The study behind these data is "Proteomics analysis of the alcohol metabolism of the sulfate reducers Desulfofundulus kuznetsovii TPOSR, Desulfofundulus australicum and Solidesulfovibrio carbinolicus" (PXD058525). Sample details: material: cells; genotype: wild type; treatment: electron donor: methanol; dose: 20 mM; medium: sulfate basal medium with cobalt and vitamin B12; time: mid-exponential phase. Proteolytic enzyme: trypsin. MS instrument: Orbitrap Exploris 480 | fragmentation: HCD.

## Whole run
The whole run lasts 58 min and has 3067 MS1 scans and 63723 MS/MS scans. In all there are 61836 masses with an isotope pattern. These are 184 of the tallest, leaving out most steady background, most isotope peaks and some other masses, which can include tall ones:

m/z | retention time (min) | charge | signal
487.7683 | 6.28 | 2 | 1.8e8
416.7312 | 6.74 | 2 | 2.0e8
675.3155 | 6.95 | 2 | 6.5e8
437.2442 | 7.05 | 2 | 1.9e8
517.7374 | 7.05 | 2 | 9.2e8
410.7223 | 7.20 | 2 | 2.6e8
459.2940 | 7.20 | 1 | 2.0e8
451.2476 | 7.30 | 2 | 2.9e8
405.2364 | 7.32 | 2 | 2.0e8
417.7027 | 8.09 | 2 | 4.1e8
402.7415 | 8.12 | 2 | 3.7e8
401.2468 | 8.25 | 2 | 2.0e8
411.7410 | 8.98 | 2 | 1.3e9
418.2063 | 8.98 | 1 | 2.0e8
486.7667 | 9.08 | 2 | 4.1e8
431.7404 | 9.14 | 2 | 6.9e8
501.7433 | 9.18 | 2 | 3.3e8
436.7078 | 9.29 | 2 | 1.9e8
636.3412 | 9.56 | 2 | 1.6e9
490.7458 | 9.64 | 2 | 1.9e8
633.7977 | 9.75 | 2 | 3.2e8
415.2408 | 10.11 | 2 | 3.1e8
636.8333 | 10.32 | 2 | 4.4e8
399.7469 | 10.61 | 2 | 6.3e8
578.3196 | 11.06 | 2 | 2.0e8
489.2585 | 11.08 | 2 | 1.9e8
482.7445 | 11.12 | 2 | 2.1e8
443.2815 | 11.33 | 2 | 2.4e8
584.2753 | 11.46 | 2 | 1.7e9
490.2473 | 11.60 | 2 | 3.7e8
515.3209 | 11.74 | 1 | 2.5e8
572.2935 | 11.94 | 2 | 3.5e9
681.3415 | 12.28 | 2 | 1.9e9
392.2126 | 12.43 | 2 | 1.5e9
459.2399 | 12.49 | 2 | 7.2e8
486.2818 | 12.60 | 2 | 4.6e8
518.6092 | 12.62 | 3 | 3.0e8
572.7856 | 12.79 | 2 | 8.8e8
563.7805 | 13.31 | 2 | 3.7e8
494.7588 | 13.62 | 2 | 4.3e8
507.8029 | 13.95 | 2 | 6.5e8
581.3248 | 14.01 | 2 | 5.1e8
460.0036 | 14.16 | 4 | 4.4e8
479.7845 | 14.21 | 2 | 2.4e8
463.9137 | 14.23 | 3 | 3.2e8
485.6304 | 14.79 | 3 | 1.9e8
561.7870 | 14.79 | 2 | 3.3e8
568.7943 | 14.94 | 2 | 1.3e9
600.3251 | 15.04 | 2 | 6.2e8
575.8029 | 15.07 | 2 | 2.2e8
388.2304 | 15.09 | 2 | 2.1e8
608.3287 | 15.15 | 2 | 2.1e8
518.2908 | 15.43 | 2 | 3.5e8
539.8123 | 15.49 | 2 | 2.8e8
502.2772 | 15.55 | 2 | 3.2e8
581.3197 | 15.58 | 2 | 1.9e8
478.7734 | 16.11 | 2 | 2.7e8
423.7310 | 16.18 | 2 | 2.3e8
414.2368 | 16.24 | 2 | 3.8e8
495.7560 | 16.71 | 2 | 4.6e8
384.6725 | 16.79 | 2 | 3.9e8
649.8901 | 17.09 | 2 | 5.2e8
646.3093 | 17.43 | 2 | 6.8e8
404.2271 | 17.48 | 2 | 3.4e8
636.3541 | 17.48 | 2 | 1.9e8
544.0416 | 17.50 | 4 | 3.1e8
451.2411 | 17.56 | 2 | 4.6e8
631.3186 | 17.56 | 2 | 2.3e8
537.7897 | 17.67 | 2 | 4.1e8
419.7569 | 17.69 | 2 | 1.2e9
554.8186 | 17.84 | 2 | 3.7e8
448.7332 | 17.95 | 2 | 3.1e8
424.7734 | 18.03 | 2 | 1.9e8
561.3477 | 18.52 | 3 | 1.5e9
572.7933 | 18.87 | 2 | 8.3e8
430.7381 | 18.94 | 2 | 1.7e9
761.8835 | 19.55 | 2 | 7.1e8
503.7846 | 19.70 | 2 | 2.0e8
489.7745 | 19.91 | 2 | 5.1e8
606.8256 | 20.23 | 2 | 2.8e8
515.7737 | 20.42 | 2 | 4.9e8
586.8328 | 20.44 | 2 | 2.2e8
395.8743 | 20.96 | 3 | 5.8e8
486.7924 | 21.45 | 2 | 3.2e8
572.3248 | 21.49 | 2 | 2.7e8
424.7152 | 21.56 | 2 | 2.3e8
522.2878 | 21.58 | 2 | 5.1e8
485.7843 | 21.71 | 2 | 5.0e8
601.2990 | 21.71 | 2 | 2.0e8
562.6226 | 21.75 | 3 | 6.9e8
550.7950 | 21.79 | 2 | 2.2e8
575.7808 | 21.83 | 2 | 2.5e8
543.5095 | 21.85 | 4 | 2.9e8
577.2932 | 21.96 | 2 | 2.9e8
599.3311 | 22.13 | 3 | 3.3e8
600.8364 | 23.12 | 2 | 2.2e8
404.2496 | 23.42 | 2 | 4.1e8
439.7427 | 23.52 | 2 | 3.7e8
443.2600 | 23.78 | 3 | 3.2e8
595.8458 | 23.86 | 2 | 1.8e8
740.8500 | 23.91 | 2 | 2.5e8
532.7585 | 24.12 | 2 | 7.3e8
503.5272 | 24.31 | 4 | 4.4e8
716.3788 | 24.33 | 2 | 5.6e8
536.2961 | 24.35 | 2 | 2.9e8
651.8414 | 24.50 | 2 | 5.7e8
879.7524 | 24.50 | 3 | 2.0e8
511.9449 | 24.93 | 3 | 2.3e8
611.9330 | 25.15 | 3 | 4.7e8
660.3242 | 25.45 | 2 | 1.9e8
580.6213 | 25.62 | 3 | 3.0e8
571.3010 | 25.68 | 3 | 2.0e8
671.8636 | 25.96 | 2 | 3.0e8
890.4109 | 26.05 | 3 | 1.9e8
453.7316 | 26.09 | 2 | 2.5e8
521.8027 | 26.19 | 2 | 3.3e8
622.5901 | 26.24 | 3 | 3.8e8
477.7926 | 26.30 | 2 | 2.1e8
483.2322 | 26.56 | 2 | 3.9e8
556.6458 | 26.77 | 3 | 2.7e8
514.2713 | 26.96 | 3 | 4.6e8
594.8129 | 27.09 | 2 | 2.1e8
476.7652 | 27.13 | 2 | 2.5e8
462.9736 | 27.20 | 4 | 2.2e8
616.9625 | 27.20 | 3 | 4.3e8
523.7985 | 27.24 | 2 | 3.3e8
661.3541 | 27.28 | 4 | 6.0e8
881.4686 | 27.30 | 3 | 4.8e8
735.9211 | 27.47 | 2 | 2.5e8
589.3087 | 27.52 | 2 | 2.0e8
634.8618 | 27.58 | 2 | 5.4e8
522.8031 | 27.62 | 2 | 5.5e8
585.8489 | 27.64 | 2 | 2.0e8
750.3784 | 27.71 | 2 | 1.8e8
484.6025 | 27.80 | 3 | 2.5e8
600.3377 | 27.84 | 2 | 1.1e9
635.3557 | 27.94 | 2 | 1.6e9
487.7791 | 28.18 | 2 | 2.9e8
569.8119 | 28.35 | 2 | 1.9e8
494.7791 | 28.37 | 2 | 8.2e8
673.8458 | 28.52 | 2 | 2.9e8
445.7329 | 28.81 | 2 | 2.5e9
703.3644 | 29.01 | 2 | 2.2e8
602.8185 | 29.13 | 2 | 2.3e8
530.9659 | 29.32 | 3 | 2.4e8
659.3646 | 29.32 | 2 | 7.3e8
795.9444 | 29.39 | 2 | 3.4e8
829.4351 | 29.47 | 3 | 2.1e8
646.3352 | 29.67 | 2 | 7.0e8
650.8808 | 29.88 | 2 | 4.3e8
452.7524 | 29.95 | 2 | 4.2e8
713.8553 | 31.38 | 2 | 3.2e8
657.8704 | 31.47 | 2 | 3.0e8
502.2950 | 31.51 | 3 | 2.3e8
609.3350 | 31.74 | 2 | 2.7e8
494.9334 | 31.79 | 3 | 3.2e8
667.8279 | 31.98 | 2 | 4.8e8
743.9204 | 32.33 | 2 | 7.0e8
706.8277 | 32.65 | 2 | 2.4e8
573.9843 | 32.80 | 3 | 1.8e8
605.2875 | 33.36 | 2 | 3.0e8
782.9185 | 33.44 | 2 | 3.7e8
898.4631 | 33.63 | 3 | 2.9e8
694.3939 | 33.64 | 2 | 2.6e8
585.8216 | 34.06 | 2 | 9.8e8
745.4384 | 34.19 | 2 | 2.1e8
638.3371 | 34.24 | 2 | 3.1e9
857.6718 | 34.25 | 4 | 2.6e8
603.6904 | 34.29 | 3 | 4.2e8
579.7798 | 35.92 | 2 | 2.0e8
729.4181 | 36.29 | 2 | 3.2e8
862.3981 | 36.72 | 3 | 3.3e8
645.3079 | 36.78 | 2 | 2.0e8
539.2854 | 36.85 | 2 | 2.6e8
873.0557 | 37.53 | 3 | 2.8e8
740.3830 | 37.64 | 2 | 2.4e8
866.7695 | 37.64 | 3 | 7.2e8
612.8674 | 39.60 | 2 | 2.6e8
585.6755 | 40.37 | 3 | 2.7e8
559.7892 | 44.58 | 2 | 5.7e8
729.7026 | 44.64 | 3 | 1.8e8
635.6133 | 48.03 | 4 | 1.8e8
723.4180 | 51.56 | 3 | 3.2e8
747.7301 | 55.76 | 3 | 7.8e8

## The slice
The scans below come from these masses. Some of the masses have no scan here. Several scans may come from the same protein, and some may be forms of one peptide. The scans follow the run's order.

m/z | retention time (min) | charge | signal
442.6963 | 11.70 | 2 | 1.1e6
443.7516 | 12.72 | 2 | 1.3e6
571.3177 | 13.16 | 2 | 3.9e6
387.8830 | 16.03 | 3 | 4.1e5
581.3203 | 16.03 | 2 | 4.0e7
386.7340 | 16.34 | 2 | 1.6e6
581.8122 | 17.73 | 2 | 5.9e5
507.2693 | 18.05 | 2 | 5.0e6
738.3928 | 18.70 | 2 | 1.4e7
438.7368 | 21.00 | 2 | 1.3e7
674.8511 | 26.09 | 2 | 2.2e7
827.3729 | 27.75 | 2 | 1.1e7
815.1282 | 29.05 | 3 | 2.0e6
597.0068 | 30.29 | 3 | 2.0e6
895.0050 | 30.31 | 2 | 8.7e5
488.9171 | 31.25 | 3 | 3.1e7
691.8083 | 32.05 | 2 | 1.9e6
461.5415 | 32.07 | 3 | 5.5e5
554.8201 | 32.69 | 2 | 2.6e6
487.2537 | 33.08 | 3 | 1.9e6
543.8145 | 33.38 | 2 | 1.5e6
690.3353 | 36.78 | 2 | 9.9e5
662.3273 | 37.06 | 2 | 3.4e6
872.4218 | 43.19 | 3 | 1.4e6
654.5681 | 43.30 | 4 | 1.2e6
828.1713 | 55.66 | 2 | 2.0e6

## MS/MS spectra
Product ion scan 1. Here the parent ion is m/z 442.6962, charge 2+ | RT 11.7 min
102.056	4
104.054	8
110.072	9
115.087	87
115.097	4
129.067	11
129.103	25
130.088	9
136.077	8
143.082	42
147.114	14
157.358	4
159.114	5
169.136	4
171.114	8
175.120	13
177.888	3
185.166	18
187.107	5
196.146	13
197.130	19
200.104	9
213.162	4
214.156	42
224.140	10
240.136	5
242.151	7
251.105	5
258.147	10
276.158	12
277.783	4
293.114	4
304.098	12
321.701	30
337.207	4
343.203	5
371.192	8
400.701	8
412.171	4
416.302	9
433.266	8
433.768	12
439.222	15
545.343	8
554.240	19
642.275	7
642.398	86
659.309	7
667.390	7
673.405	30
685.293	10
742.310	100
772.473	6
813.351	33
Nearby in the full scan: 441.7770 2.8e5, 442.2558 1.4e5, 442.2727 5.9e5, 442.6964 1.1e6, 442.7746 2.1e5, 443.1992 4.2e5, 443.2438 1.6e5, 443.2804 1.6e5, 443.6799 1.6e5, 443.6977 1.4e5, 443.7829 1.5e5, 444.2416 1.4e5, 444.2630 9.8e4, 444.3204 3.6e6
Ions assigned: 147.114: y1, 276.158: y2, 439.222: y3, 554.240: y4, 685.293: y5, 742.310: y6, 813.351: y7, 143.082: b2, 200.104: b3, 129.103: y1-18, 130.088: y1-17, 258.147: y2-18, 115.087: a2, 129.067: int(AG), 293.114: int(YE), 304.098: int(GMD), 102.056: E immonium, 104.054: M immonium, 136.077: Y immonium
Candidates:
  AAGMDYEK (confidence 0.99)
Protein: Serine hydrolase (C3Y92_13620, A0A4P6HN78, Solidesulfovibrio carbinolicus)

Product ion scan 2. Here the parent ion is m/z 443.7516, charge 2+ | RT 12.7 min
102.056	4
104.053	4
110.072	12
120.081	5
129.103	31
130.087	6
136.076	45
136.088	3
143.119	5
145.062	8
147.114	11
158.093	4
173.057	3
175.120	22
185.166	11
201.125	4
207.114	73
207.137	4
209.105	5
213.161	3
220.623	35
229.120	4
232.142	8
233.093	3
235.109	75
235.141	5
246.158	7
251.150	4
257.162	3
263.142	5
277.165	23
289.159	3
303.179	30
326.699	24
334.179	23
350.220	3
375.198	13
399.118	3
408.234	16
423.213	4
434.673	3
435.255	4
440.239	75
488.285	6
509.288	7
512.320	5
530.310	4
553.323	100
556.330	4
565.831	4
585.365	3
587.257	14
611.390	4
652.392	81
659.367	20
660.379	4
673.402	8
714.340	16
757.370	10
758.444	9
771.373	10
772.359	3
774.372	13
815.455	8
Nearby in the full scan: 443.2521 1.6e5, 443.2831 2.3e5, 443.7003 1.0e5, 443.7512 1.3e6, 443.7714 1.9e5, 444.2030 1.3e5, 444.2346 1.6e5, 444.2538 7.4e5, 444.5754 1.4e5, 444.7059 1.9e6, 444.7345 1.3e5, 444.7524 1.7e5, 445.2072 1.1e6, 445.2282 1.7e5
Ions assigned: 175.120: y1, 232.142: y2, 303.179: y3, 440.239: y4, 220.623: y4^2+, 553.323: y5, 277.165: y5^2+, 652.392: y6, 326.699: y6^2+, 815.455: y7, 408.234: y7^2+, 235.109: b2, 334.179: b3, 158.093: y1-17, 423.213: y4-17, 207.114: a2, 185.166: int(VL-28), 209.105: int(HA), 213.161: int(VL), 251.150: int(LH), 263.142: int(YV), 350.220: int(VLH), 110.072: H immonium, 136.076: Y immonium
Candidates:
  AYVLHAGR (confidence 0.99)
Protein: Serine hydrolase (C3Y92_13620, A0A4P6HN78, Solidesulfovibrio carbinolicus)

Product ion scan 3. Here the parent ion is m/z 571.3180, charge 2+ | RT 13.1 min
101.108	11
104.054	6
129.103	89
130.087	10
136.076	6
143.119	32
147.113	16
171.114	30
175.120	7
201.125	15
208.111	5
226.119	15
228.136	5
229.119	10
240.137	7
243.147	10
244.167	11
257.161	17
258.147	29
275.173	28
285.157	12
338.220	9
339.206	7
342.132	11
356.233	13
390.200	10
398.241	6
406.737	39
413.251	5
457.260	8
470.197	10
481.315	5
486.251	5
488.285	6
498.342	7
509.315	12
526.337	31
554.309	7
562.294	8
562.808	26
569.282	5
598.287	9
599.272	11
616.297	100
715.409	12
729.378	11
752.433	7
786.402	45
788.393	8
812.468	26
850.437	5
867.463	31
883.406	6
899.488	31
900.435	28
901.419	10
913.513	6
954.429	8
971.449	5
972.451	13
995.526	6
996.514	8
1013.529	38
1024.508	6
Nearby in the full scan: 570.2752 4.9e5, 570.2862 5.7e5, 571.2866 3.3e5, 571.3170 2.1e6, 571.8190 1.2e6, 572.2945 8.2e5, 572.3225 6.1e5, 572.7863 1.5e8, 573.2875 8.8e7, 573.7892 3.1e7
Ions assigned: 147.113: y1, 275.173: y2, 390.200: y3, 616.297: y5, 729.378: y6, 786.402: y7, 899.488: y8, 1013.529: y9, 243.147: b2, 356.233: b3, 413.251: b4, 526.337: b5, 752.433: b7, 867.463: b8, 995.526: b9, 129.103: y1-18, 130.087: y1-17, 257.161: y2-18, 258.147: y2-17, 598.287: y5-18, 599.272: y5-17, 226.119: b2-17, 338.220: b3-18, 339.206: b3-17, 509.315: b5-17, 850.437: b8-17, 101.108: a1, 498.342: a5, 562.808: p-17^2+, 143.119: int(LG-28), 171.114: int(LG), 228.136: int(NL), 285.157: int(NLG), 342.132: int(PED), 398.241: int(NLGL)
Candidates:
  KNLGLPEDQK (confidence 0.99)
Protein: Transketolase (tkt, A0A4P6HQN8, Solidesulfovibrio carbinolicus)

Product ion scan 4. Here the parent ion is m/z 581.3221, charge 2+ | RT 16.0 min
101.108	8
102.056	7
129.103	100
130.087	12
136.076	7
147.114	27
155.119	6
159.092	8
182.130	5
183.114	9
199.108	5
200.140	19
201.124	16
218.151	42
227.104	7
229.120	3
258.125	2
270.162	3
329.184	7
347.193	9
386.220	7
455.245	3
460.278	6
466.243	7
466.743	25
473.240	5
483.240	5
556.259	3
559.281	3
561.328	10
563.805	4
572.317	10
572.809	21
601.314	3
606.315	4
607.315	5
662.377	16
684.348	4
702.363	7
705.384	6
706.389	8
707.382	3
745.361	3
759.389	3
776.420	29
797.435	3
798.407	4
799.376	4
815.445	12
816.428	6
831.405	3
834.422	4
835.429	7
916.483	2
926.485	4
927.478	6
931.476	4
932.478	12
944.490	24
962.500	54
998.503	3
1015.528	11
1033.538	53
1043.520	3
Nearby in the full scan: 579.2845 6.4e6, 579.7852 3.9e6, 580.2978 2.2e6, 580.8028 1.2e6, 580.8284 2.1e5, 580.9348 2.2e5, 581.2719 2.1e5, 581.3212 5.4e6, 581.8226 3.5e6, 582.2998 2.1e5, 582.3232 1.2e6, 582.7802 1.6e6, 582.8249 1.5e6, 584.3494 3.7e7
Ions assigned: 147.114: y1, 218.151: y2, 347.193: y3, 460.278: y4, 561.328: y5, 662.377: y6, 776.420: y7, 962.500: y8, 1033.538: y9, 200.140: b2, 386.220: b3, 601.314: b5, 702.363: b6, 815.445: b7, 944.490: b8, 1015.528: b9, 129.103: y1-18, 130.087: y1-17, 201.124: y2-17, 329.184: y3-18, 759.389: y7-17, 473.240: y8-17^2+, 182.130: b2-18, 183.114: b2-17, 483.240: b4-17, 684.348: b6-18, 797.435: b7-18, 926.485: b8-18, 998.503: b9-17, 101.108: a1, 572.317: p-18^2+, 572.809: p-17^2+, 258.125: int(AW), 102.056: E immonium, 159.092: W immonium
Candidates:
  KAWNTTLEAK (confidence 0.99)
Protein: Transketolase (tkt, A0A4P6HQN8, Solidesulfovibrio carbinolicus)

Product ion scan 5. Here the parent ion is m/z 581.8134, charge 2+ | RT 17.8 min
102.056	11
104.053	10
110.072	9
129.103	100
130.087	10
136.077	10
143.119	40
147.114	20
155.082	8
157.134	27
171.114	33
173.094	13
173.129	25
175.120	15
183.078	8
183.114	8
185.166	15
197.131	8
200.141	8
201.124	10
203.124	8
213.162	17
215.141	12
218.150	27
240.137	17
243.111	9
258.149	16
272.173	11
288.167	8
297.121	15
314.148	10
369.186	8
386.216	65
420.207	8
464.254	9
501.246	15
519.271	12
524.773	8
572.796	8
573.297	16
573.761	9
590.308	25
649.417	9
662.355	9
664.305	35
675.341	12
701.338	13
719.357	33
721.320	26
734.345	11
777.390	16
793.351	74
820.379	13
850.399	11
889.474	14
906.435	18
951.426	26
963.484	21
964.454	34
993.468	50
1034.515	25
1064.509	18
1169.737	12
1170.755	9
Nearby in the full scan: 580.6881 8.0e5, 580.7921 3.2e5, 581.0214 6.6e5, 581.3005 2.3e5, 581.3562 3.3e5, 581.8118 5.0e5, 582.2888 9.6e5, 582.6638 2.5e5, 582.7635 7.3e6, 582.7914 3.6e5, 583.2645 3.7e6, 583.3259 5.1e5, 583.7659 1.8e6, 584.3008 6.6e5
Against scan 4, the neutral mass is about 0.98 Da heavier. Shared peaks include scan 4's b2, b3, y1 and y2. Shifted by that mass: scan 4's y7 to 777.390, y8 to 963.484, y9 to 1034.515.
Ions assigned: 147.114: y1, 218.150: y2, 777.390: y7, 963.484: y8, 1034.515: y9, 200.141: b2, 386.216: b3, 501.246: b4, 129.103: y1-18, 130.087: y1-17, 201.124: y2-17, 183.114: b2-17, 369.186: b3-17, 572.796: p-18^2+, 573.297: p-17^2+, 102.056: E immonium
Candidates:
  KAWN[Deamidated]TTLEAK (confidence 0.98)
Protein: Transketolase (tkt, A0A4P6HQN8, Solidesulfovibrio carbinolicus)

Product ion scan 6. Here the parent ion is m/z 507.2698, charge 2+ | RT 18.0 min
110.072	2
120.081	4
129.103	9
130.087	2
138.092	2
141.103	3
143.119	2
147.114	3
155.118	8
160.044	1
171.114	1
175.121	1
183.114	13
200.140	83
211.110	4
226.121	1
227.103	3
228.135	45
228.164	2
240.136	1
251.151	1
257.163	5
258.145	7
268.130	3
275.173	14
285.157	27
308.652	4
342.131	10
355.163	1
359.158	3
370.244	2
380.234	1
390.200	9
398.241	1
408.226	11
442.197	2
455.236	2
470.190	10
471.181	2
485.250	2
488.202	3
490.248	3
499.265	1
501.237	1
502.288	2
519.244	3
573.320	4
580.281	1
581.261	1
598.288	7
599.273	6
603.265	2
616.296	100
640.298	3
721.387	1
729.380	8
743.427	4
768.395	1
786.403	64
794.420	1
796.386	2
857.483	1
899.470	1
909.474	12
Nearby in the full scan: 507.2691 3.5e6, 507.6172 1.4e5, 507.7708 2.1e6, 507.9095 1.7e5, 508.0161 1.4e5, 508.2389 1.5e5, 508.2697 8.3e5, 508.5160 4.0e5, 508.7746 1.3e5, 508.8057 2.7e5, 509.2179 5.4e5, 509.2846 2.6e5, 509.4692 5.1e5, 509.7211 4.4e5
Compared with scan 3, the neutral mass is about 128.10 Da lighter. The peaks in common include scan 3's y1, y2, y3, y5, y6 and y7. Shifted by that mass: that scan's b3 to 228.135 (b2 here), b4 to 285.157 (b3 here), b5 to 398.241 (b4 here).
Ions assigned: 147.114: y1, 275.173: y2, 390.200: y3, 519.244: y4, 616.296: y5, 308.652: y5^2+, 729.380: y6, 786.403: y7, 228.135: b2, 285.157: b3, 398.241: b4, 129.103: y1-18, 130.087: y1-17, 258.145: y2-17, 501.237: y4-18, 598.288: y5-18, 599.273: y5-17, 768.395: y7-18, 211.110: b2-17, 268.130: b3-17, 380.234: b4-18, 200.140: a2, 257.163: a3, 370.244: a4, 143.119: int(LG-28), 171.114: int(LG), 227.103: int(PE), 342.131: int(PED), 470.190: int(PEDQ)
Candidates:
  NLGLPEDQK (confidence 0.99)
Protein: Transketolase (tkt, A0A4P6HQN8, Solidesulfovibrio carbinolicus)

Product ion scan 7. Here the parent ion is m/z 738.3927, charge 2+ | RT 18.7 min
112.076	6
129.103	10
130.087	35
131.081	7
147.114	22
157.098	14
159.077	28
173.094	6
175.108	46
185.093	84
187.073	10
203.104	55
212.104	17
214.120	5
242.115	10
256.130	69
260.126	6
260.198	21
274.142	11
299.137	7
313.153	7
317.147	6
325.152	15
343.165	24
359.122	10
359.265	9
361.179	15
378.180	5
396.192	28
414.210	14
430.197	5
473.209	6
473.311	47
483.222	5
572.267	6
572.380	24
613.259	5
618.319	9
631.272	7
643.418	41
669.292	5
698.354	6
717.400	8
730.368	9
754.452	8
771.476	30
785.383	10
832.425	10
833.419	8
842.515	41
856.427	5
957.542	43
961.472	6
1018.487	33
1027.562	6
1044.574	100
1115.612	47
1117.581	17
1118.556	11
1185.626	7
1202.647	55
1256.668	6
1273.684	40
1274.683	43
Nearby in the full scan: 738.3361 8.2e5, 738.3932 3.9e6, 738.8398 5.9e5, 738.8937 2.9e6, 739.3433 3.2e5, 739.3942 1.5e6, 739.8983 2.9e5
Ions assigned: 147.114: y1, 260.198: y2, 359.265: y3, 473.311: y4, 572.380: y5, 643.418: y6, 771.476: y7, 842.515: y8, 957.542: y9, 1044.574: y10, 1115.612: y11, 1202.647: y12, 1273.684: y13, 203.104: b2, 274.142: b3, 129.103: y1-18, 130.087: y1-17, 754.452: y7-17, 1185.626: y12-17, 185.093: b2-18, 256.130: b3-18, 343.165: b4-18, 175.108: a2, 131.081: int(AS-28), 159.077: int(AS), 173.094: int(TA), 187.073: int(DA), 214.120: int(VN), 242.115: int(TAS-18), 260.126: int(TAS), 317.147: int(ASAS), 1274.683: y13 M+1
Candidates:
  TTASASDAQAVNVIK (confidence 0.99)
Protein: Transketolase (tkt, A0A4P6HQN8, Solidesulfovibrio carbinolicus)

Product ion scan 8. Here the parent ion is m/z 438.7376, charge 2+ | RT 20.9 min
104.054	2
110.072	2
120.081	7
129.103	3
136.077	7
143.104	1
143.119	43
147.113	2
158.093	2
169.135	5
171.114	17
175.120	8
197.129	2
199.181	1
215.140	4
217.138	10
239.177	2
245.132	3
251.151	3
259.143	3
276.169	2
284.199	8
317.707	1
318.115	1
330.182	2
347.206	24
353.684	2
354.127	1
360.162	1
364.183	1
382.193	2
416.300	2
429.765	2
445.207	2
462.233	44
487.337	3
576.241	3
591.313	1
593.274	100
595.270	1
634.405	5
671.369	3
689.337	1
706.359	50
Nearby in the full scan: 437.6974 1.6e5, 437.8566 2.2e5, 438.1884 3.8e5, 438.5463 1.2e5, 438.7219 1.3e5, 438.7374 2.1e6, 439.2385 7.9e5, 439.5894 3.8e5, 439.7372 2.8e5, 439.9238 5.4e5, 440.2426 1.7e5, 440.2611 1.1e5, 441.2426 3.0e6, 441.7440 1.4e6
Ions assigned: 175.120: y1, 276.169: y2, 347.206: y3, 462.233: y4, 593.274: y5, 706.359: y6, 353.684: y6^2+, 171.114: b2, 284.199: b3, 158.093: y1-17, 259.143: y2-17, 330.182: y3-17, 445.207: y4-17, 689.337: y6-17, 143.119: a2, 217.138: int(IM-28), 245.132: int(IM), 318.115: int(MDA), 360.162: int(IMD), 104.054: M immonium
Candidates:
  GLIMDATR (confidence 0.99)
Protein: Transketolase (tkt, A0A4P6HQN8, Solidesulfovibrio carbinolicus)

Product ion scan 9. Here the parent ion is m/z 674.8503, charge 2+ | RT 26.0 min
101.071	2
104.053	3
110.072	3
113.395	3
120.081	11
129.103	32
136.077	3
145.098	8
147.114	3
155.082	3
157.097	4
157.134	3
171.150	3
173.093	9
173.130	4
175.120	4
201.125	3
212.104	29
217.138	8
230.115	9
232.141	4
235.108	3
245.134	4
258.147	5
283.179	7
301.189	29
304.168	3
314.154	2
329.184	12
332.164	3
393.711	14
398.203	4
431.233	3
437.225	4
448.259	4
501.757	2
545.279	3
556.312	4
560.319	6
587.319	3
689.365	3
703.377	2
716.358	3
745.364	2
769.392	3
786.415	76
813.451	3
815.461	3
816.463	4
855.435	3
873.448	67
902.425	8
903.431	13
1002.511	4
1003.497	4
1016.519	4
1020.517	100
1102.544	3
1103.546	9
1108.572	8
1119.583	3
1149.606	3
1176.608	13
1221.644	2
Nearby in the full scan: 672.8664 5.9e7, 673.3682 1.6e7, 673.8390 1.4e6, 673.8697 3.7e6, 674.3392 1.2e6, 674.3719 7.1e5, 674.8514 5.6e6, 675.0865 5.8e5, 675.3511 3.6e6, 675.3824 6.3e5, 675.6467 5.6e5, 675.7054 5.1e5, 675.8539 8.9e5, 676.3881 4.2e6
Ions assigned: 175.120: y1, 232.141: y2, 560.319: y5, 689.365: y6, 786.415: y7, 393.711: y7^2+, 873.448: y8, 437.225: y8^2+, 1020.517: y9, 1119.583: y10, 1176.608: y11, 173.093: b2, 230.115: b3, 329.184: b4, 903.431: b9, 769.392: y7-17, 855.435: y8-18, 1002.511: y9-18, 1003.497: y9-17, 501.757: y9-18^2+, 155.082: b2-18, 212.104: b3-18, 545.279: b6-18, 145.098: a2, 301.189: a4, 129.103: int(GV-28), 157.097: int(GV), 235.108: int(FS), 258.147: int(TGV), 304.168: int(GVF), 314.154: int(FSP-18), 332.164: int(FSP), 431.233: int(VFSP), 120.081: F immonium
Candidates:
  ATGVFSPENTLGR (confidence 0.99)
Protein: Transketolase (tkt, A0A4P6HQN8, Solidesulfovibrio carbinolicus)
Looks chimeric with: KIYELFPSGPAK (2+, m/z 675.38): 147.114: y1, 556.312: y6, 703.377: y7, 816.463: y8, 1108.572: y10

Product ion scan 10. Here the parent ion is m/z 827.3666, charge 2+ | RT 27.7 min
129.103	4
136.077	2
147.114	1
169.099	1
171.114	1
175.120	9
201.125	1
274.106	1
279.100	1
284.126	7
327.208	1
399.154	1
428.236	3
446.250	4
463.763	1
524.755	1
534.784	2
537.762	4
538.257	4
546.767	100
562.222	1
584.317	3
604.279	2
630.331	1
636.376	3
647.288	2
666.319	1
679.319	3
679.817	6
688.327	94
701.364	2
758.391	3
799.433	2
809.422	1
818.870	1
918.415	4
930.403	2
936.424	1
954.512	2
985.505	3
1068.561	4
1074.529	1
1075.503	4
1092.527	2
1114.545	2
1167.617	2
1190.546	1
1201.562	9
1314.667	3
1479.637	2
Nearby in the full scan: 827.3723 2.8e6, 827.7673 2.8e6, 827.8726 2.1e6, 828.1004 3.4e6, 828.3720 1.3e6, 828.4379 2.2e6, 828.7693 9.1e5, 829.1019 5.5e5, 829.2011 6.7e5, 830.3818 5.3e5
Ions assigned: 175.120: y1, 446.250: y3, 1092.527: y8, 546.767: y8^2+, 604.279: y9^2+, 688.327: y11^2+, 279.100: b2, 562.222: b5, 1479.637: b12, 428.236: y3-18, 1075.503: y8-17, 537.762: y8-18^2+, 538.257: y8-17^2+, 679.319: y11-18^2+, 679.817: y11-17^2+, 169.099: int(PA), 284.126: int(DPA), 399.154: int(DPAD), 647.288: int(PTWFD), 136.077: Y immonium
Candidates:
  YDPADPTWFDRDR (confidence 0.70)
Protein: Transketolase (tkt, A0A4P6HQN8, Solidesulfovibrio carbinolicus), if the peptide is right

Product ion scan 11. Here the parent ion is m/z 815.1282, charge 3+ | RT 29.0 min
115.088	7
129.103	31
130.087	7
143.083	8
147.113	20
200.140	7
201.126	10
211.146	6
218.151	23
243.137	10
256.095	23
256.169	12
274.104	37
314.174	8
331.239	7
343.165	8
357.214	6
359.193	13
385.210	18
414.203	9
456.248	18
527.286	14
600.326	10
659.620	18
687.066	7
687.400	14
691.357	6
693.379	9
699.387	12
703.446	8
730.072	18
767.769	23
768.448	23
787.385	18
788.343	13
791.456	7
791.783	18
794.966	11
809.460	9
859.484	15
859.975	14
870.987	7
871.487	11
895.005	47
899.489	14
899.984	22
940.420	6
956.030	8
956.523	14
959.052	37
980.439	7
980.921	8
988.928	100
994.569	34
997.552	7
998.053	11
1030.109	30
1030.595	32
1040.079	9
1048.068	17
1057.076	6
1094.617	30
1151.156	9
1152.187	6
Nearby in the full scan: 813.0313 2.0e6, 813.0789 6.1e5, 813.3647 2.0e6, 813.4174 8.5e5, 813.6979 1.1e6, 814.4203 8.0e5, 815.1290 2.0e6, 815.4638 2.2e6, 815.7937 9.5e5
Ions assigned: 147.113: y1, 218.151: y2, 331.239: y3, 703.446: y7, 794.966: y15^2+, 859.484: y16^2+, 895.005: y17^2+, 959.052: y18^2+, 994.569: y19^2+, 1094.617: y21^2+, 730.072: y21^3+, 1151.156: y22^2+, 767.769: y22^3+, 791.456: y23^3+, 143.083: b2, 256.169: b3, 385.210: b4, 456.248: b5, 527.286: b6, 956.523: b10, 600.326: b12^2+, 870.987: b17^2+, 899.489: b18^2+, 956.030: b19^2+, 1057.076: b21^2+, 129.103: y1-18, 130.087: y1-17, 200.140: y2-18, 201.126: y2-17, 997.552: b20-18^2+, 998.053: b20-17^2+, 1048.068: b21-18^2+, 115.088: a2, 357.214: a4, 809.460: p-17^3+, 243.137: int(IE), 314.174: int(AIE), 871.487: b17^2+ M+1, 899.984: b18^2+ M+1
Candidates:
  AAIEAAKAETSRPSMIIGLTTIAK (confidence 0.99)
Protein: Transketolase (tkt, A0A4P6HQN8, Solidesulfovibrio carbinolicus)

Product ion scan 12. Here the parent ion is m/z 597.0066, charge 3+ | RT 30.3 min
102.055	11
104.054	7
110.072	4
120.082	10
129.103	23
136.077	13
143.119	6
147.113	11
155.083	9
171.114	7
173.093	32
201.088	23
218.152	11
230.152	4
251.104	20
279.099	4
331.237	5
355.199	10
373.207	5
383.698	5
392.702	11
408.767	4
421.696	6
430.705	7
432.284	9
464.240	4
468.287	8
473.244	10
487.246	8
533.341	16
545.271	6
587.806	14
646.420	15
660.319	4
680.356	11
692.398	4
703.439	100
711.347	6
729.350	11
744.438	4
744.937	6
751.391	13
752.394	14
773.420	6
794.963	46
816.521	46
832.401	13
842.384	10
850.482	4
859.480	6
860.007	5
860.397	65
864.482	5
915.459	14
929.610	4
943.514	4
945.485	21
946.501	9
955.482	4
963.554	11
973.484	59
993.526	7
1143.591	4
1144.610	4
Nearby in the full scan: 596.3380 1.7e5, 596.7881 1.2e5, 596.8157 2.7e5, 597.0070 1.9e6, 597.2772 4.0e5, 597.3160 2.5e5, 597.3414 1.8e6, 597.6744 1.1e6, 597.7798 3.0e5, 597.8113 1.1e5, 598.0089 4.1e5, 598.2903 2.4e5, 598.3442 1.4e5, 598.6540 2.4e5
Compared with scan 11, this peptide measures about 654.36 Da lighter. The peaks in common include scan 11's y1, y2, y3, y7, y15^2+ and y16^2+.
Ions assigned: 147.113: y1, 218.152: y2, 331.237: y3, 432.284: y4, 646.420: y6, 703.439: y7, 816.521: y8, 408.767: y8^2+, 929.610: y9, 744.438: y14^2+, 794.963: y15^2+, 859.480: y16^2+, 201.088: b2, 545.271: b5, 729.350: b7, 860.397: b8, 430.705: b8^2+, 973.484: b9, 487.246: b9^2+, 1143.591: b11, 129.103: y1-18, 850.482: y16-18^2+, 711.347: b7-18, 842.384: b8-18, 421.696: b8-18^2+, 955.482: b9-18, 173.093: a2, 832.401: a8, 945.485: a9, 143.119: int(IG-28), 171.114: int(IG), 102.055: E immonium, 104.054: M immonium, 744.937: y14^2+ M+1
Candidates:
  AETSRPSMIIGLTTIAK (confidence 0.99)
Protein: Transketolase (tkt, A0A4P6HQN8, Solidesulfovibrio carbinolicus)

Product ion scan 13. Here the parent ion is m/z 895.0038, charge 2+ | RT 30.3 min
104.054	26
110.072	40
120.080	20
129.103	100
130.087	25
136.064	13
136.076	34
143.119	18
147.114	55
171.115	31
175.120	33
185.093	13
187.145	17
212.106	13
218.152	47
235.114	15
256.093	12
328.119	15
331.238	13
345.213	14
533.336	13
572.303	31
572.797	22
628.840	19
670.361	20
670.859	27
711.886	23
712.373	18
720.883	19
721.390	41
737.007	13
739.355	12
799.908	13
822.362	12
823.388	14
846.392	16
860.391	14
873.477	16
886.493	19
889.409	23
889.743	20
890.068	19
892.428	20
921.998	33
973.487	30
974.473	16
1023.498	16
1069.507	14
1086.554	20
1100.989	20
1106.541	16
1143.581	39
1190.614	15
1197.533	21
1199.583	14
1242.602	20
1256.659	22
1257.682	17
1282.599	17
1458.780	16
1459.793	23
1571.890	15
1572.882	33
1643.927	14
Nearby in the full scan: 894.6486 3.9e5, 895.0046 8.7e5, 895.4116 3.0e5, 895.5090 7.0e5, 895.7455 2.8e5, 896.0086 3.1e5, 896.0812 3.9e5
The same neutral mass as scan 12, in a different charge state and at about the same time. Shared peaks include scan 12's b8, b9, b11, y1, y2 and y3.
Ions assigned: 147.114: y1, 218.152: y2, 331.238: y3, 533.336: y5, 860.391: b8, 973.487: b9, 1086.554: b10, 1143.581: b11, 572.303: b11^2+, 1256.659: b12, 628.840: b12^2+, 1458.780: b14, 129.103: y1-18, 130.087: y1-17, 1571.890: y15-17, 670.361: b13-18^2+, 670.859: b13-17^2+, 720.883: b14-18^2+, 721.390: b14-17^2+, 886.493: p-17^2+, 104.054: M immonium, 1459.793: b14 M+1
Candidates:
  AETSRPSMIIGLTTIAK (confidence 0.99)
Protein: Transketolase (tkt, A0A4P6HQN8, Solidesulfovibrio carbinolicus)

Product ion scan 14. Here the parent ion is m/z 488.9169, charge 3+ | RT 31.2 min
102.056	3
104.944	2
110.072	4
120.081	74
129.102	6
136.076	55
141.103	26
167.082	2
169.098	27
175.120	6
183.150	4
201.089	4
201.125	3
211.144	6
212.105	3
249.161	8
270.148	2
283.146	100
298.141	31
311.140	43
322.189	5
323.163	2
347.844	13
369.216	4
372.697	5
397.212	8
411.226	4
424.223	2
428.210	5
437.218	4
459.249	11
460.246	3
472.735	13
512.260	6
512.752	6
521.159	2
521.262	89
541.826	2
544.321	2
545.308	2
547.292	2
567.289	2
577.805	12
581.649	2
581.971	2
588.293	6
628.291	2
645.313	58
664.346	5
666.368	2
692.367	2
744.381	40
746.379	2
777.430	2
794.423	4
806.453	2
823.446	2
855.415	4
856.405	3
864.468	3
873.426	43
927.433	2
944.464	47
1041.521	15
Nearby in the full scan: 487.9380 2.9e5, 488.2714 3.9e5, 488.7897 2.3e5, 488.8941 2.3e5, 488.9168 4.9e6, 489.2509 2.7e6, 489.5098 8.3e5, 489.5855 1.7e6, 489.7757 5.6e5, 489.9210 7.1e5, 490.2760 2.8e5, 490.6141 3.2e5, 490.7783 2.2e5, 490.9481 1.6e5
Ions assigned: 175.120: y1, 322.189: y2, 459.249: y3, 588.293: y4, 645.313: y5, 323.163: y5^2+, 744.381: y6, 372.697: y6^2+, 873.426: y7, 437.218: y7^2+, 944.464: y8, 472.735: y8^2+, 1041.521: y9, 521.262: y9^2+, 347.844: y9^3+, 577.805: y10^2+, 311.140: b2, 424.223: b3, 628.291: y5-17, 855.415: y7-18, 856.405: y7-17, 428.210: y7-18^2+, 927.433: y8-17, 512.260: y9-18^2+, 512.752: y9-17^2+, 283.146: a2, 141.103: int(PA-28), 169.098: int(PA), 183.150: int(LP-28), 201.089: int(AE), 211.144: int(LP), 298.141: int(PAE), 397.212: int(PAEV), 411.226: int(LPAE), 102.056: E immonium, 110.072: H immonium, 120.081: F immonium, 136.076: Y immonium
Candidates:
  FYLPAEVGEHFR (confidence 0.99)
Protein: Transketolase (tkt, A0A4P6HQN8, Solidesulfovibrio carbinolicus)

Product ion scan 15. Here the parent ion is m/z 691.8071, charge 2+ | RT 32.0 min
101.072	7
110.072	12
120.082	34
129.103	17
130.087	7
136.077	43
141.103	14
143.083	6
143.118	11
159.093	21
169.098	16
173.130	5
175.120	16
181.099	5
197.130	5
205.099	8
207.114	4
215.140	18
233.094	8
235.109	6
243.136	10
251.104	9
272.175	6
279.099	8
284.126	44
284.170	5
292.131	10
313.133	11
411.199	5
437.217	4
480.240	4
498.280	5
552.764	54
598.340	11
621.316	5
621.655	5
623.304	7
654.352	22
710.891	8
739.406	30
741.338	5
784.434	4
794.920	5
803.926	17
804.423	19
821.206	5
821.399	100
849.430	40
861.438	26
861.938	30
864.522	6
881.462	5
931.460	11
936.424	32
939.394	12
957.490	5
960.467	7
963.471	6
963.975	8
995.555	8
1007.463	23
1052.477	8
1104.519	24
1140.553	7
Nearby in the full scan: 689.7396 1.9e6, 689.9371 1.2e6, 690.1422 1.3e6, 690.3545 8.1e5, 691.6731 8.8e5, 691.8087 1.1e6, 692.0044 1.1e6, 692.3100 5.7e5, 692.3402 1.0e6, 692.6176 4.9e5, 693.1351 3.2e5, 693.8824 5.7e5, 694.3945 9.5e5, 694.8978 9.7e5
Ions assigned: 175.120: y1, 437.217: y3, 623.304: y4, 821.399: y6, 411.199: y6^2+, 936.424: y7, 1007.463: y8, 1104.519: y9, 552.764: y9^2+, 279.099: b2, 251.104: a2, 141.103: int(PA-28), 169.098: int(PA), 284.126: int(DPA), 120.082: F immonium, 136.077: Y immonium, 159.093: W immonium
Candidates:
  YDPADPTWFDR (confidence 0.99)
Protein: Transketolase (tkt, A0A4P6HQN8, Solidesulfovibrio carbinolicus)

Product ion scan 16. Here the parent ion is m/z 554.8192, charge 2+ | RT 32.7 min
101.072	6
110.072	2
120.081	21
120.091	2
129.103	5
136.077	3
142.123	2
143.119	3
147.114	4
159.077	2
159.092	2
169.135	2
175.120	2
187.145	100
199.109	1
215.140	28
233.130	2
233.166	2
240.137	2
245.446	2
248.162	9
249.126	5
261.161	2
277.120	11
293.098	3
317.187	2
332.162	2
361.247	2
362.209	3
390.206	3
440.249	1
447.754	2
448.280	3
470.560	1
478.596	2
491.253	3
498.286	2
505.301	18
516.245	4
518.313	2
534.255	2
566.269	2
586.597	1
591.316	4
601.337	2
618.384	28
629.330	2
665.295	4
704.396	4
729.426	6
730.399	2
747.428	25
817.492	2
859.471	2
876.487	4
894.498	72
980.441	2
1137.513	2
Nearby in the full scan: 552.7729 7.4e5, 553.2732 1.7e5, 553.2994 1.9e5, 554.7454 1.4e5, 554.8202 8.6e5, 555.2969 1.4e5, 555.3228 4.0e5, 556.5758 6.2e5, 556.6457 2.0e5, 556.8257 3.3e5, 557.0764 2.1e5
Ions assigned: 147.114: y1, 248.162: y2, 361.247: y3, 448.280: y4, 505.301: y5, 618.384: y6, 747.428: y7, 894.498: y8, 447.754: y8^2+, 215.140: b2, 362.209: b3, 491.253: b4, 129.103: y1-18, 729.426: y7-18, 730.399: y7-17, 876.487: y8-18, 187.145: a2, 233.166: int(LF-28), 249.126: int(FE-28), 261.161: int(LF), 277.120: int(FE), 390.206: int(LFE), 120.081: F immonium
Candidates:
  TLFEIGSITK (confidence 0.99)
Protein: Serine hydrolase (C3Y92_13620, A0A4P6HN78, Solidesulfovibrio carbinolicus)

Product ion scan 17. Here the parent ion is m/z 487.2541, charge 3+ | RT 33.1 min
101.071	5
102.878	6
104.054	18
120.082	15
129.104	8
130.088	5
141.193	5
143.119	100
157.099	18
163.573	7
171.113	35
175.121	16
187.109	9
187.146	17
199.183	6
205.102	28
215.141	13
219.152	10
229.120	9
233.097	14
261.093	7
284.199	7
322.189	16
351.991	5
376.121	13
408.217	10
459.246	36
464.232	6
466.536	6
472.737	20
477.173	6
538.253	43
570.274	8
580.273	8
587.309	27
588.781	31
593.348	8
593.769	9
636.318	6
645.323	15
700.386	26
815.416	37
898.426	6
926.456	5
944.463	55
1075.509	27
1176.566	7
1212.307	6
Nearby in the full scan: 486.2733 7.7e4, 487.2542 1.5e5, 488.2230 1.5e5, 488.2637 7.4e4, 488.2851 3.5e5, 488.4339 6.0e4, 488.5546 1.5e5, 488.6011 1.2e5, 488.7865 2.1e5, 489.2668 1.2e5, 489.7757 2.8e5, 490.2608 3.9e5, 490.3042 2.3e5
Ions assigned: 175.121: y1, 322.189: y2, 459.246: y3, 587.309: y4, 700.386: y5, 815.416: y6, 408.217: y6^2+, 944.463: y7, 472.737: y7^2+, 1075.509: y8, 538.253: y8^2+, 1176.566: y9, 588.781: y9^2+, 171.113: b2, 284.199: b3, 645.323: b6, 570.274: y4-17, 926.456: y7-18, 580.273: y9-17^2+, 636.318: y10-18^2+, 143.119: a2, 187.146: int(LT-28), 205.102: int(TM-28), 215.141: int(LT), 229.120: int(DL), 233.097: int(TM), 261.093: int(ME), 376.121: int(MED), 101.071: Q immonium, 104.054: M immonium, 120.082: F immonium
Candidates:
  GLLTMEDLQHFR (confidence 0.99)
Protein: Transketolase (tkt, A0A4P6HQN8, Solidesulfovibrio carbinolicus)

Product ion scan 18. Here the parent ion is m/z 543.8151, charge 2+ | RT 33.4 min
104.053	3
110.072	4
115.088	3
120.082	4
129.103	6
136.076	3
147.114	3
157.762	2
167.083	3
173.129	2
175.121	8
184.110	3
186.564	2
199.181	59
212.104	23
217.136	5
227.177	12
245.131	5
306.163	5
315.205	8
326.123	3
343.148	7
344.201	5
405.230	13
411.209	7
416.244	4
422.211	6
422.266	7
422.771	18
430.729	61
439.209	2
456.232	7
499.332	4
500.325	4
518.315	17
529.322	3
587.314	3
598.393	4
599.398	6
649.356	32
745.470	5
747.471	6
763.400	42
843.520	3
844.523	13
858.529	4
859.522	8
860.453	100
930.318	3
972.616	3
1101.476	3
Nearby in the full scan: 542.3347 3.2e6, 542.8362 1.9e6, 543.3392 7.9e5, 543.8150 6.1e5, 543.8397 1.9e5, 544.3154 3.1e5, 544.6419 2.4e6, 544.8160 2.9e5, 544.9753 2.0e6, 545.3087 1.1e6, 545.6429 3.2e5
Ions assigned: 175.121: y1, 306.163: y2, 405.230: y3, 518.315: y4, 649.356: y5, 763.400: y6, 860.453: y7, 430.729: y7^2+, 227.177: b2, 199.181: a2, 184.110: int(PN-28), 212.104: int(PN), 343.148: int(PNM), 344.201: int(MLV), 456.232: int(IPNM), 104.053: M immonium
Candidates:
  LIPNMLVMR (confidence 0.99)
Protein: Transketolase (tkt, A0A4P6HQN8, Solidesulfovibrio carbinolicus)

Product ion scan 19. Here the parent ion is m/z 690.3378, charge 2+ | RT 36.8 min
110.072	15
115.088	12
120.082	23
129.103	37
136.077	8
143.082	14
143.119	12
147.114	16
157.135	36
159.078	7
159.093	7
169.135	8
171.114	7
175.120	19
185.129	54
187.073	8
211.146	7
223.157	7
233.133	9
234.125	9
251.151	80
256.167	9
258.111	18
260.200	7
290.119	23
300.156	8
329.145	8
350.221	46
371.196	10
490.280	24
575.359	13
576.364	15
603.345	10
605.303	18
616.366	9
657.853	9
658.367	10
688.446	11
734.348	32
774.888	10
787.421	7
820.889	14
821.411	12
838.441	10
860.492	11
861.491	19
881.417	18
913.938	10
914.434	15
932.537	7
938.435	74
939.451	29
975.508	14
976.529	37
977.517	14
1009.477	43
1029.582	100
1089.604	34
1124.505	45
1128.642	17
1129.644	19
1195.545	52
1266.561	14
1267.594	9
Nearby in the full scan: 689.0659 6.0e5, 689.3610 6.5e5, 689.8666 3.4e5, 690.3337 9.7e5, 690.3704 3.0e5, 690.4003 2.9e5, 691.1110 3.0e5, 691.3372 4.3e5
Ions assigned: 175.120: y1, 490.280: y3, 605.303: y4, 734.348: y5, 881.417: y6, 938.435: y7, 1009.477: y8, 1124.505: y9, 1195.545: y10, 185.129: b2, 256.167: b3, 371.196: b4, 157.135: a2, 258.111: int(AAD), 329.145: int(AADA), 120.082: F immonium, 159.093: W immonium
Candidates:
  LAADAGFEDLW[Oxidation]R (confidence 0.75)
Protein: Transketolase (tkt, A0A4P6HQN8, Solidesulfovibrio carbinolicus), if the peptide is right

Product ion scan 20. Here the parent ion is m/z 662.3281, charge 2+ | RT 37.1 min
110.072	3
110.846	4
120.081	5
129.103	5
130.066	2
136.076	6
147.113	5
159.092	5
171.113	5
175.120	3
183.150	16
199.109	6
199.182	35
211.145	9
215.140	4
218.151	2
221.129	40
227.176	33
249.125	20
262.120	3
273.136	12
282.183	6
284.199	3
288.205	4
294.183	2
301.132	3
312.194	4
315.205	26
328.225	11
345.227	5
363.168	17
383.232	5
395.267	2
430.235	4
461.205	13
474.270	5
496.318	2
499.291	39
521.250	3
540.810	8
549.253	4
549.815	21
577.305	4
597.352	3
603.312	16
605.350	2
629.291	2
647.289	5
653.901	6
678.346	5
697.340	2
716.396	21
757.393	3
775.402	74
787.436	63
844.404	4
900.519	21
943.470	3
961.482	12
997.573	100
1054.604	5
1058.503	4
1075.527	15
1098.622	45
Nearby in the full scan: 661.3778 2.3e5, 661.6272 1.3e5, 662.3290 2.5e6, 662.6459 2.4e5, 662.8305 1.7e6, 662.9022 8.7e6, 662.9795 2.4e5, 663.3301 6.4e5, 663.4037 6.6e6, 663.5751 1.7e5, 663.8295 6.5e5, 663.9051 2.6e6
Ions assigned: 147.113: y1, 218.151: y2, 315.205: y3, 430.235: y4, 577.305: y5, 678.346: y6, 775.402: y7, 961.482: y8, 1075.527: y9, 249.125: b2, 363.168: b3, 549.253: b4, 129.103: y1-18, 757.393: y7-18, 943.470: y8-18, 1058.503: y9-17, 221.129: a2, 461.205: int(PTFD), 120.081: F immonium, 159.092: W immonium
Candidates:
  TFNWPTFDPAK (confidence 0.99)
Protein: Transketolase (tkt, A0A4P6HQN8, Solidesulfovibrio carbinolicus)
Looks chimeric with: LITPIAIEEGLR (2+, m/z 662.90): 175.120: y1, 227.176: b2, 288.205: y2, 328.225: b3, 345.227: y3, 474.270: y4, 603.312: y5, 716.396: y6, 787.436: y7, 900.519: y8, 997.573: y9, 1098.622: y10

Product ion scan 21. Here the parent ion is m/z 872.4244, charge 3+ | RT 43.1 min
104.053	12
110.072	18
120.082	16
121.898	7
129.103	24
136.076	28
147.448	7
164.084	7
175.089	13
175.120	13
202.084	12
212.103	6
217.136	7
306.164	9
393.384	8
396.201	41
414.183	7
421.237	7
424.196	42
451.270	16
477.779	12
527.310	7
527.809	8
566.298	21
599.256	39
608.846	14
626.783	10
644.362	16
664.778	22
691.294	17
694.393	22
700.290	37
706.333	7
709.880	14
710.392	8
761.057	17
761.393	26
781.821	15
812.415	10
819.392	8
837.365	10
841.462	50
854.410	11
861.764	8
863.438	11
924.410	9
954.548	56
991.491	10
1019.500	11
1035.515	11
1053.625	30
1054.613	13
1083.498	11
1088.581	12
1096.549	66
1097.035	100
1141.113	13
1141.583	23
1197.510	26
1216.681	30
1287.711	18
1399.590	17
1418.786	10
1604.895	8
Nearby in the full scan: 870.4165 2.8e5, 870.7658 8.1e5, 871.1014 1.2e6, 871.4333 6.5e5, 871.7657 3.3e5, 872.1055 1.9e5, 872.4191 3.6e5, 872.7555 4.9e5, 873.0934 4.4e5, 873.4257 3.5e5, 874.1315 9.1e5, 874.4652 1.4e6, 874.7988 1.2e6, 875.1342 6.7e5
Ions assigned: 175.120: y1, 451.270: y3, 566.298: y4, 694.393: y5, 841.462: y6, 421.237: y6^2+, 954.548: y7, 477.779: y7^2+, 1053.625: y8, 527.310: y8^2+, 1216.681: y9, 608.846: y9^2+, 1287.711: y10, 644.362: y10^2+, 1418.786: y11, 709.880: y11^2+, 1019.500: y18^2+, 1096.549: y20^2+, 424.196: b5, 706.333: b9, 837.365: b10, 924.410: b11, 1197.510: b14, 599.256: b14^2+, 664.778: b15^2+, 1399.590: b16, 700.290: b16^2+, 781.821: b17^2+, 212.103: b3-18, 691.294: b16-18^2+, 396.201: a5, 414.183: int(PGGAM), 104.053: M immonium, 110.072: H immonium, 120.082: F immonium, 136.076: Y immonium, 527.809: y8^2+ M+1
Candidates:
  AASGHPGGAMSSADMAYVLFKDYLR (confidence 0.99)
Protein: Transketolase (tkt, A0A4P6HQN8, Solidesulfovibrio carbinolicus)

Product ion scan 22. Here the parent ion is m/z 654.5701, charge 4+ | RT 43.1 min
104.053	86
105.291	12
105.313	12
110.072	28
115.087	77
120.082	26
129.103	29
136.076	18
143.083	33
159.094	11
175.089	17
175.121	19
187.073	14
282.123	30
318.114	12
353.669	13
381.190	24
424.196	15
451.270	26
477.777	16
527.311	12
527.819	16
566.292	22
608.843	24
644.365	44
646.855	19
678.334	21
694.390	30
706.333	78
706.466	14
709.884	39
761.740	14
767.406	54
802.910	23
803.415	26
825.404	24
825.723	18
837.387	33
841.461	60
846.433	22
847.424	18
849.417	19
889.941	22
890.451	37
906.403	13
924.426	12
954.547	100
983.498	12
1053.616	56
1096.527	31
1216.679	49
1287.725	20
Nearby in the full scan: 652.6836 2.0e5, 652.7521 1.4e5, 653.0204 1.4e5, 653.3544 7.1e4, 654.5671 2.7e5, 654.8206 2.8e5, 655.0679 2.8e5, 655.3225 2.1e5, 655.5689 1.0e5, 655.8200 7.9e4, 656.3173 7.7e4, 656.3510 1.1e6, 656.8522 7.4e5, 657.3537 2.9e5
Same neutral mass as scan 21, at another charge and at about the same time. The peaks in common include that scan's y8, y8^2+, y9, y9^2+, y10, y10^2+, y11^2+ and y20^2+.
Ions assigned: 175.121: y1, 451.270: y3, 566.292: y4, 694.390: y5, 841.461: y6, 954.547: y7, 477.777: y7^2+, 1053.616: y8, 527.311: y8^2+, 1216.679: y9, 608.843: y9^2+, 1287.725: y10, 644.365: y10^2+, 709.884: y11^2+, 767.406: y12^2+, 802.910: y13^2+, 846.433: y14^2+, 889.941: y15^2+, 1096.527: y20^2+, 143.083: b2, 424.196: b5, 706.333: b9, 353.669: b9^2+, 906.403: b11-18, 115.087: a2, 678.334: a9, 187.073: int(AD), 282.123: int(SGH), 318.114: int(ADM), 104.053: M immonium, 110.072: H immonium, 120.082: F immonium, 136.076: Y immonium, 803.415: y13^2+ M+1
Candidates:
  AASGHPGGAMSSADMAYVLFKDYLR (confidence 0.99)
Protein: Transketolase (tkt, A0A4P6HQN8, Solidesulfovibrio carbinolicus)

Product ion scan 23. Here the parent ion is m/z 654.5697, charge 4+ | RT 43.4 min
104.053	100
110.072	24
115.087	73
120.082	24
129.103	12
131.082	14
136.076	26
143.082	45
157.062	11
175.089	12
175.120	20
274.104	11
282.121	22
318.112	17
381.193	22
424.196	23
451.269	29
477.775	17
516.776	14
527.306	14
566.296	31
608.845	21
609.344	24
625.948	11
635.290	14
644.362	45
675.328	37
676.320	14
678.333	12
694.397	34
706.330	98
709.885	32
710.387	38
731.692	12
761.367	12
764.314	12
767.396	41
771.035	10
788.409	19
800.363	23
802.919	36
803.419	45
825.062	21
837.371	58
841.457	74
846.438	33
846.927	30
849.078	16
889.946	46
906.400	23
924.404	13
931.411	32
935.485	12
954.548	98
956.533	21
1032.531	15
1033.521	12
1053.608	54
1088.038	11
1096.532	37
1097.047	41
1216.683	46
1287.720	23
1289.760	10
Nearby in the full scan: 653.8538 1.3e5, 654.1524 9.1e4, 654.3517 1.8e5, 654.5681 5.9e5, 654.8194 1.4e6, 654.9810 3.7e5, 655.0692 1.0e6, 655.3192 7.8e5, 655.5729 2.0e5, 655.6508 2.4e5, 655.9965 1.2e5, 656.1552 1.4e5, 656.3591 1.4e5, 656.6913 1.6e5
Same precursor as scan 22 and at about the same time. The peaks in common include that scan's y10, y10^2+, y11^2+, y12^2+, y13^2+, y14^2+, y15^2+ and y20^2+.
Ions assigned: 175.120: y1, 451.269: y3, 566.296: y4, 694.397: y5, 841.457: y6, 954.548: y7, 477.775: y7^2+, 1053.608: y8, 527.306: y8^2+, 1216.683: y9, 608.845: y9^2+, 1287.720: y10, 644.362: y10^2+, 709.885: y11^2+, 767.396: y12^2+, 802.919: y13^2+, 846.438: y14^2+, 889.946: y15^2+, 1096.532: y20^2+, 825.062: y23^3+, 143.082: b2, 424.196: b5, 635.290: b8, 706.330: b9, 837.371: b10, 924.404: b11, 1088.038: y20-17^2+, 906.400: b11-18, 115.087: a2, 678.333: a9, 274.104: int(SAD), 282.121: int(SGH), 318.112: int(ADM), 104.053: M immonium, 110.072: H immonium, 120.082: F immonium, 136.076: Y immonium, 609.344: y9^2+ M+1, 710.387: y11^2+ M+1, 803.419: y13^2+ M+1
Candidates:
  AASGHPGGAMSSADMAYVLFKDYLR (confidence 0.99)
Protein: Transketolase (tkt, A0A4P6HQN8, Solidesulfovibrio carbinolicus)
Looks chimeric with: DSFAHELMPFLSEHFR (3+, m/z 654.98): 675.328: y5, 788.409: y6, 800.363: b7, 1032.531: y8

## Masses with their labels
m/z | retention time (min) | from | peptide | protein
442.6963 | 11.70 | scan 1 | AAGMDYEK | Serine hydrolase (A0A4P6HN78)
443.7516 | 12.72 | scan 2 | AYVLHAGR | Serine hydrolase (A0A4P6HN78)
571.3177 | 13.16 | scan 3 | KNLGLPEDQK | tkt
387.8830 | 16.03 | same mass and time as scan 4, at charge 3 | KAWNTTLEAK | tkt
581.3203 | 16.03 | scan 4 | KAWNTTLEAK | tkt
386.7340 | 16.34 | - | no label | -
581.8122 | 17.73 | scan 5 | KAWN[Deamidated]TTLEAK | tkt
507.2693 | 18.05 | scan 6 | NLGLPEDQK | tkt
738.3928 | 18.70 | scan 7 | TTASASDAQAVNVIK | tkt
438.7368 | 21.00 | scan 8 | GLIMDATR | tkt
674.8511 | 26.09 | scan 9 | ATGVFSPENTLGR | tkt
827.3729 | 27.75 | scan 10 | YDPADPTWFDRDR (uncertain) | tkt, if the peptide is right
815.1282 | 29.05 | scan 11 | AAIEAAKAETSRPSMIIGLTTIAK | tkt
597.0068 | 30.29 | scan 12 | AETSRPSMIIGLTTIAK | tkt
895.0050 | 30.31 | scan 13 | AETSRPSMIIGLTTIAK | tkt
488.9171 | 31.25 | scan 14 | FYLPAEVGEHFR | tkt
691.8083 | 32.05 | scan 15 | YDPADPTWFDR | tkt
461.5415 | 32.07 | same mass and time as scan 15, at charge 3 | YDPADPTWFDR | tkt
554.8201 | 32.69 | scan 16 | TLFEIGSITK | Serine hydrolase (A0A4P6HN78)
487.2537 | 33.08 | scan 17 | GLLTMEDLQHFR | tkt
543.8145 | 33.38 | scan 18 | LIPNMLVMR | tkt
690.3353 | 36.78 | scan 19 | LAADAGFEDLW[Oxidation]R (uncertain) | tkt, if the peptide is right
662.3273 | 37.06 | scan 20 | TFNWPTFDPAK | tkt
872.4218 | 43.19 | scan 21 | AASGHPGGAMSSADMAYVLFKDYLR | tkt
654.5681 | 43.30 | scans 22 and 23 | AASGHPGGAMSSADMAYVLFKDYLR | tkt
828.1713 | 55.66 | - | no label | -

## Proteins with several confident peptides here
- Scans 1, 2 and 16: 3 peptides of Serine hydrolase (C3Y92_13620, A0A4P6HN78, Solidesulfovibrio carbinolicus). These scans cover residues 82-91, 201-208 and 317-324 of its 370 residues.
- Scans 3, 4, 5, 6, 7, 8, 9, 11, 12, 13, 14, 15, 17, 18, 20, 21, 22 and 23: 14 peptides of Transketolase (tkt, A0A4P6HQN8, Solidesulfovibrio carbinolicus). These scans cover residues 2-24, 26-61, 83-94, 225-248, 274-295, 306-315, 337-347, 388-400 and 481-489 of its 664 residues. Scans 10 and 19 may belong here too.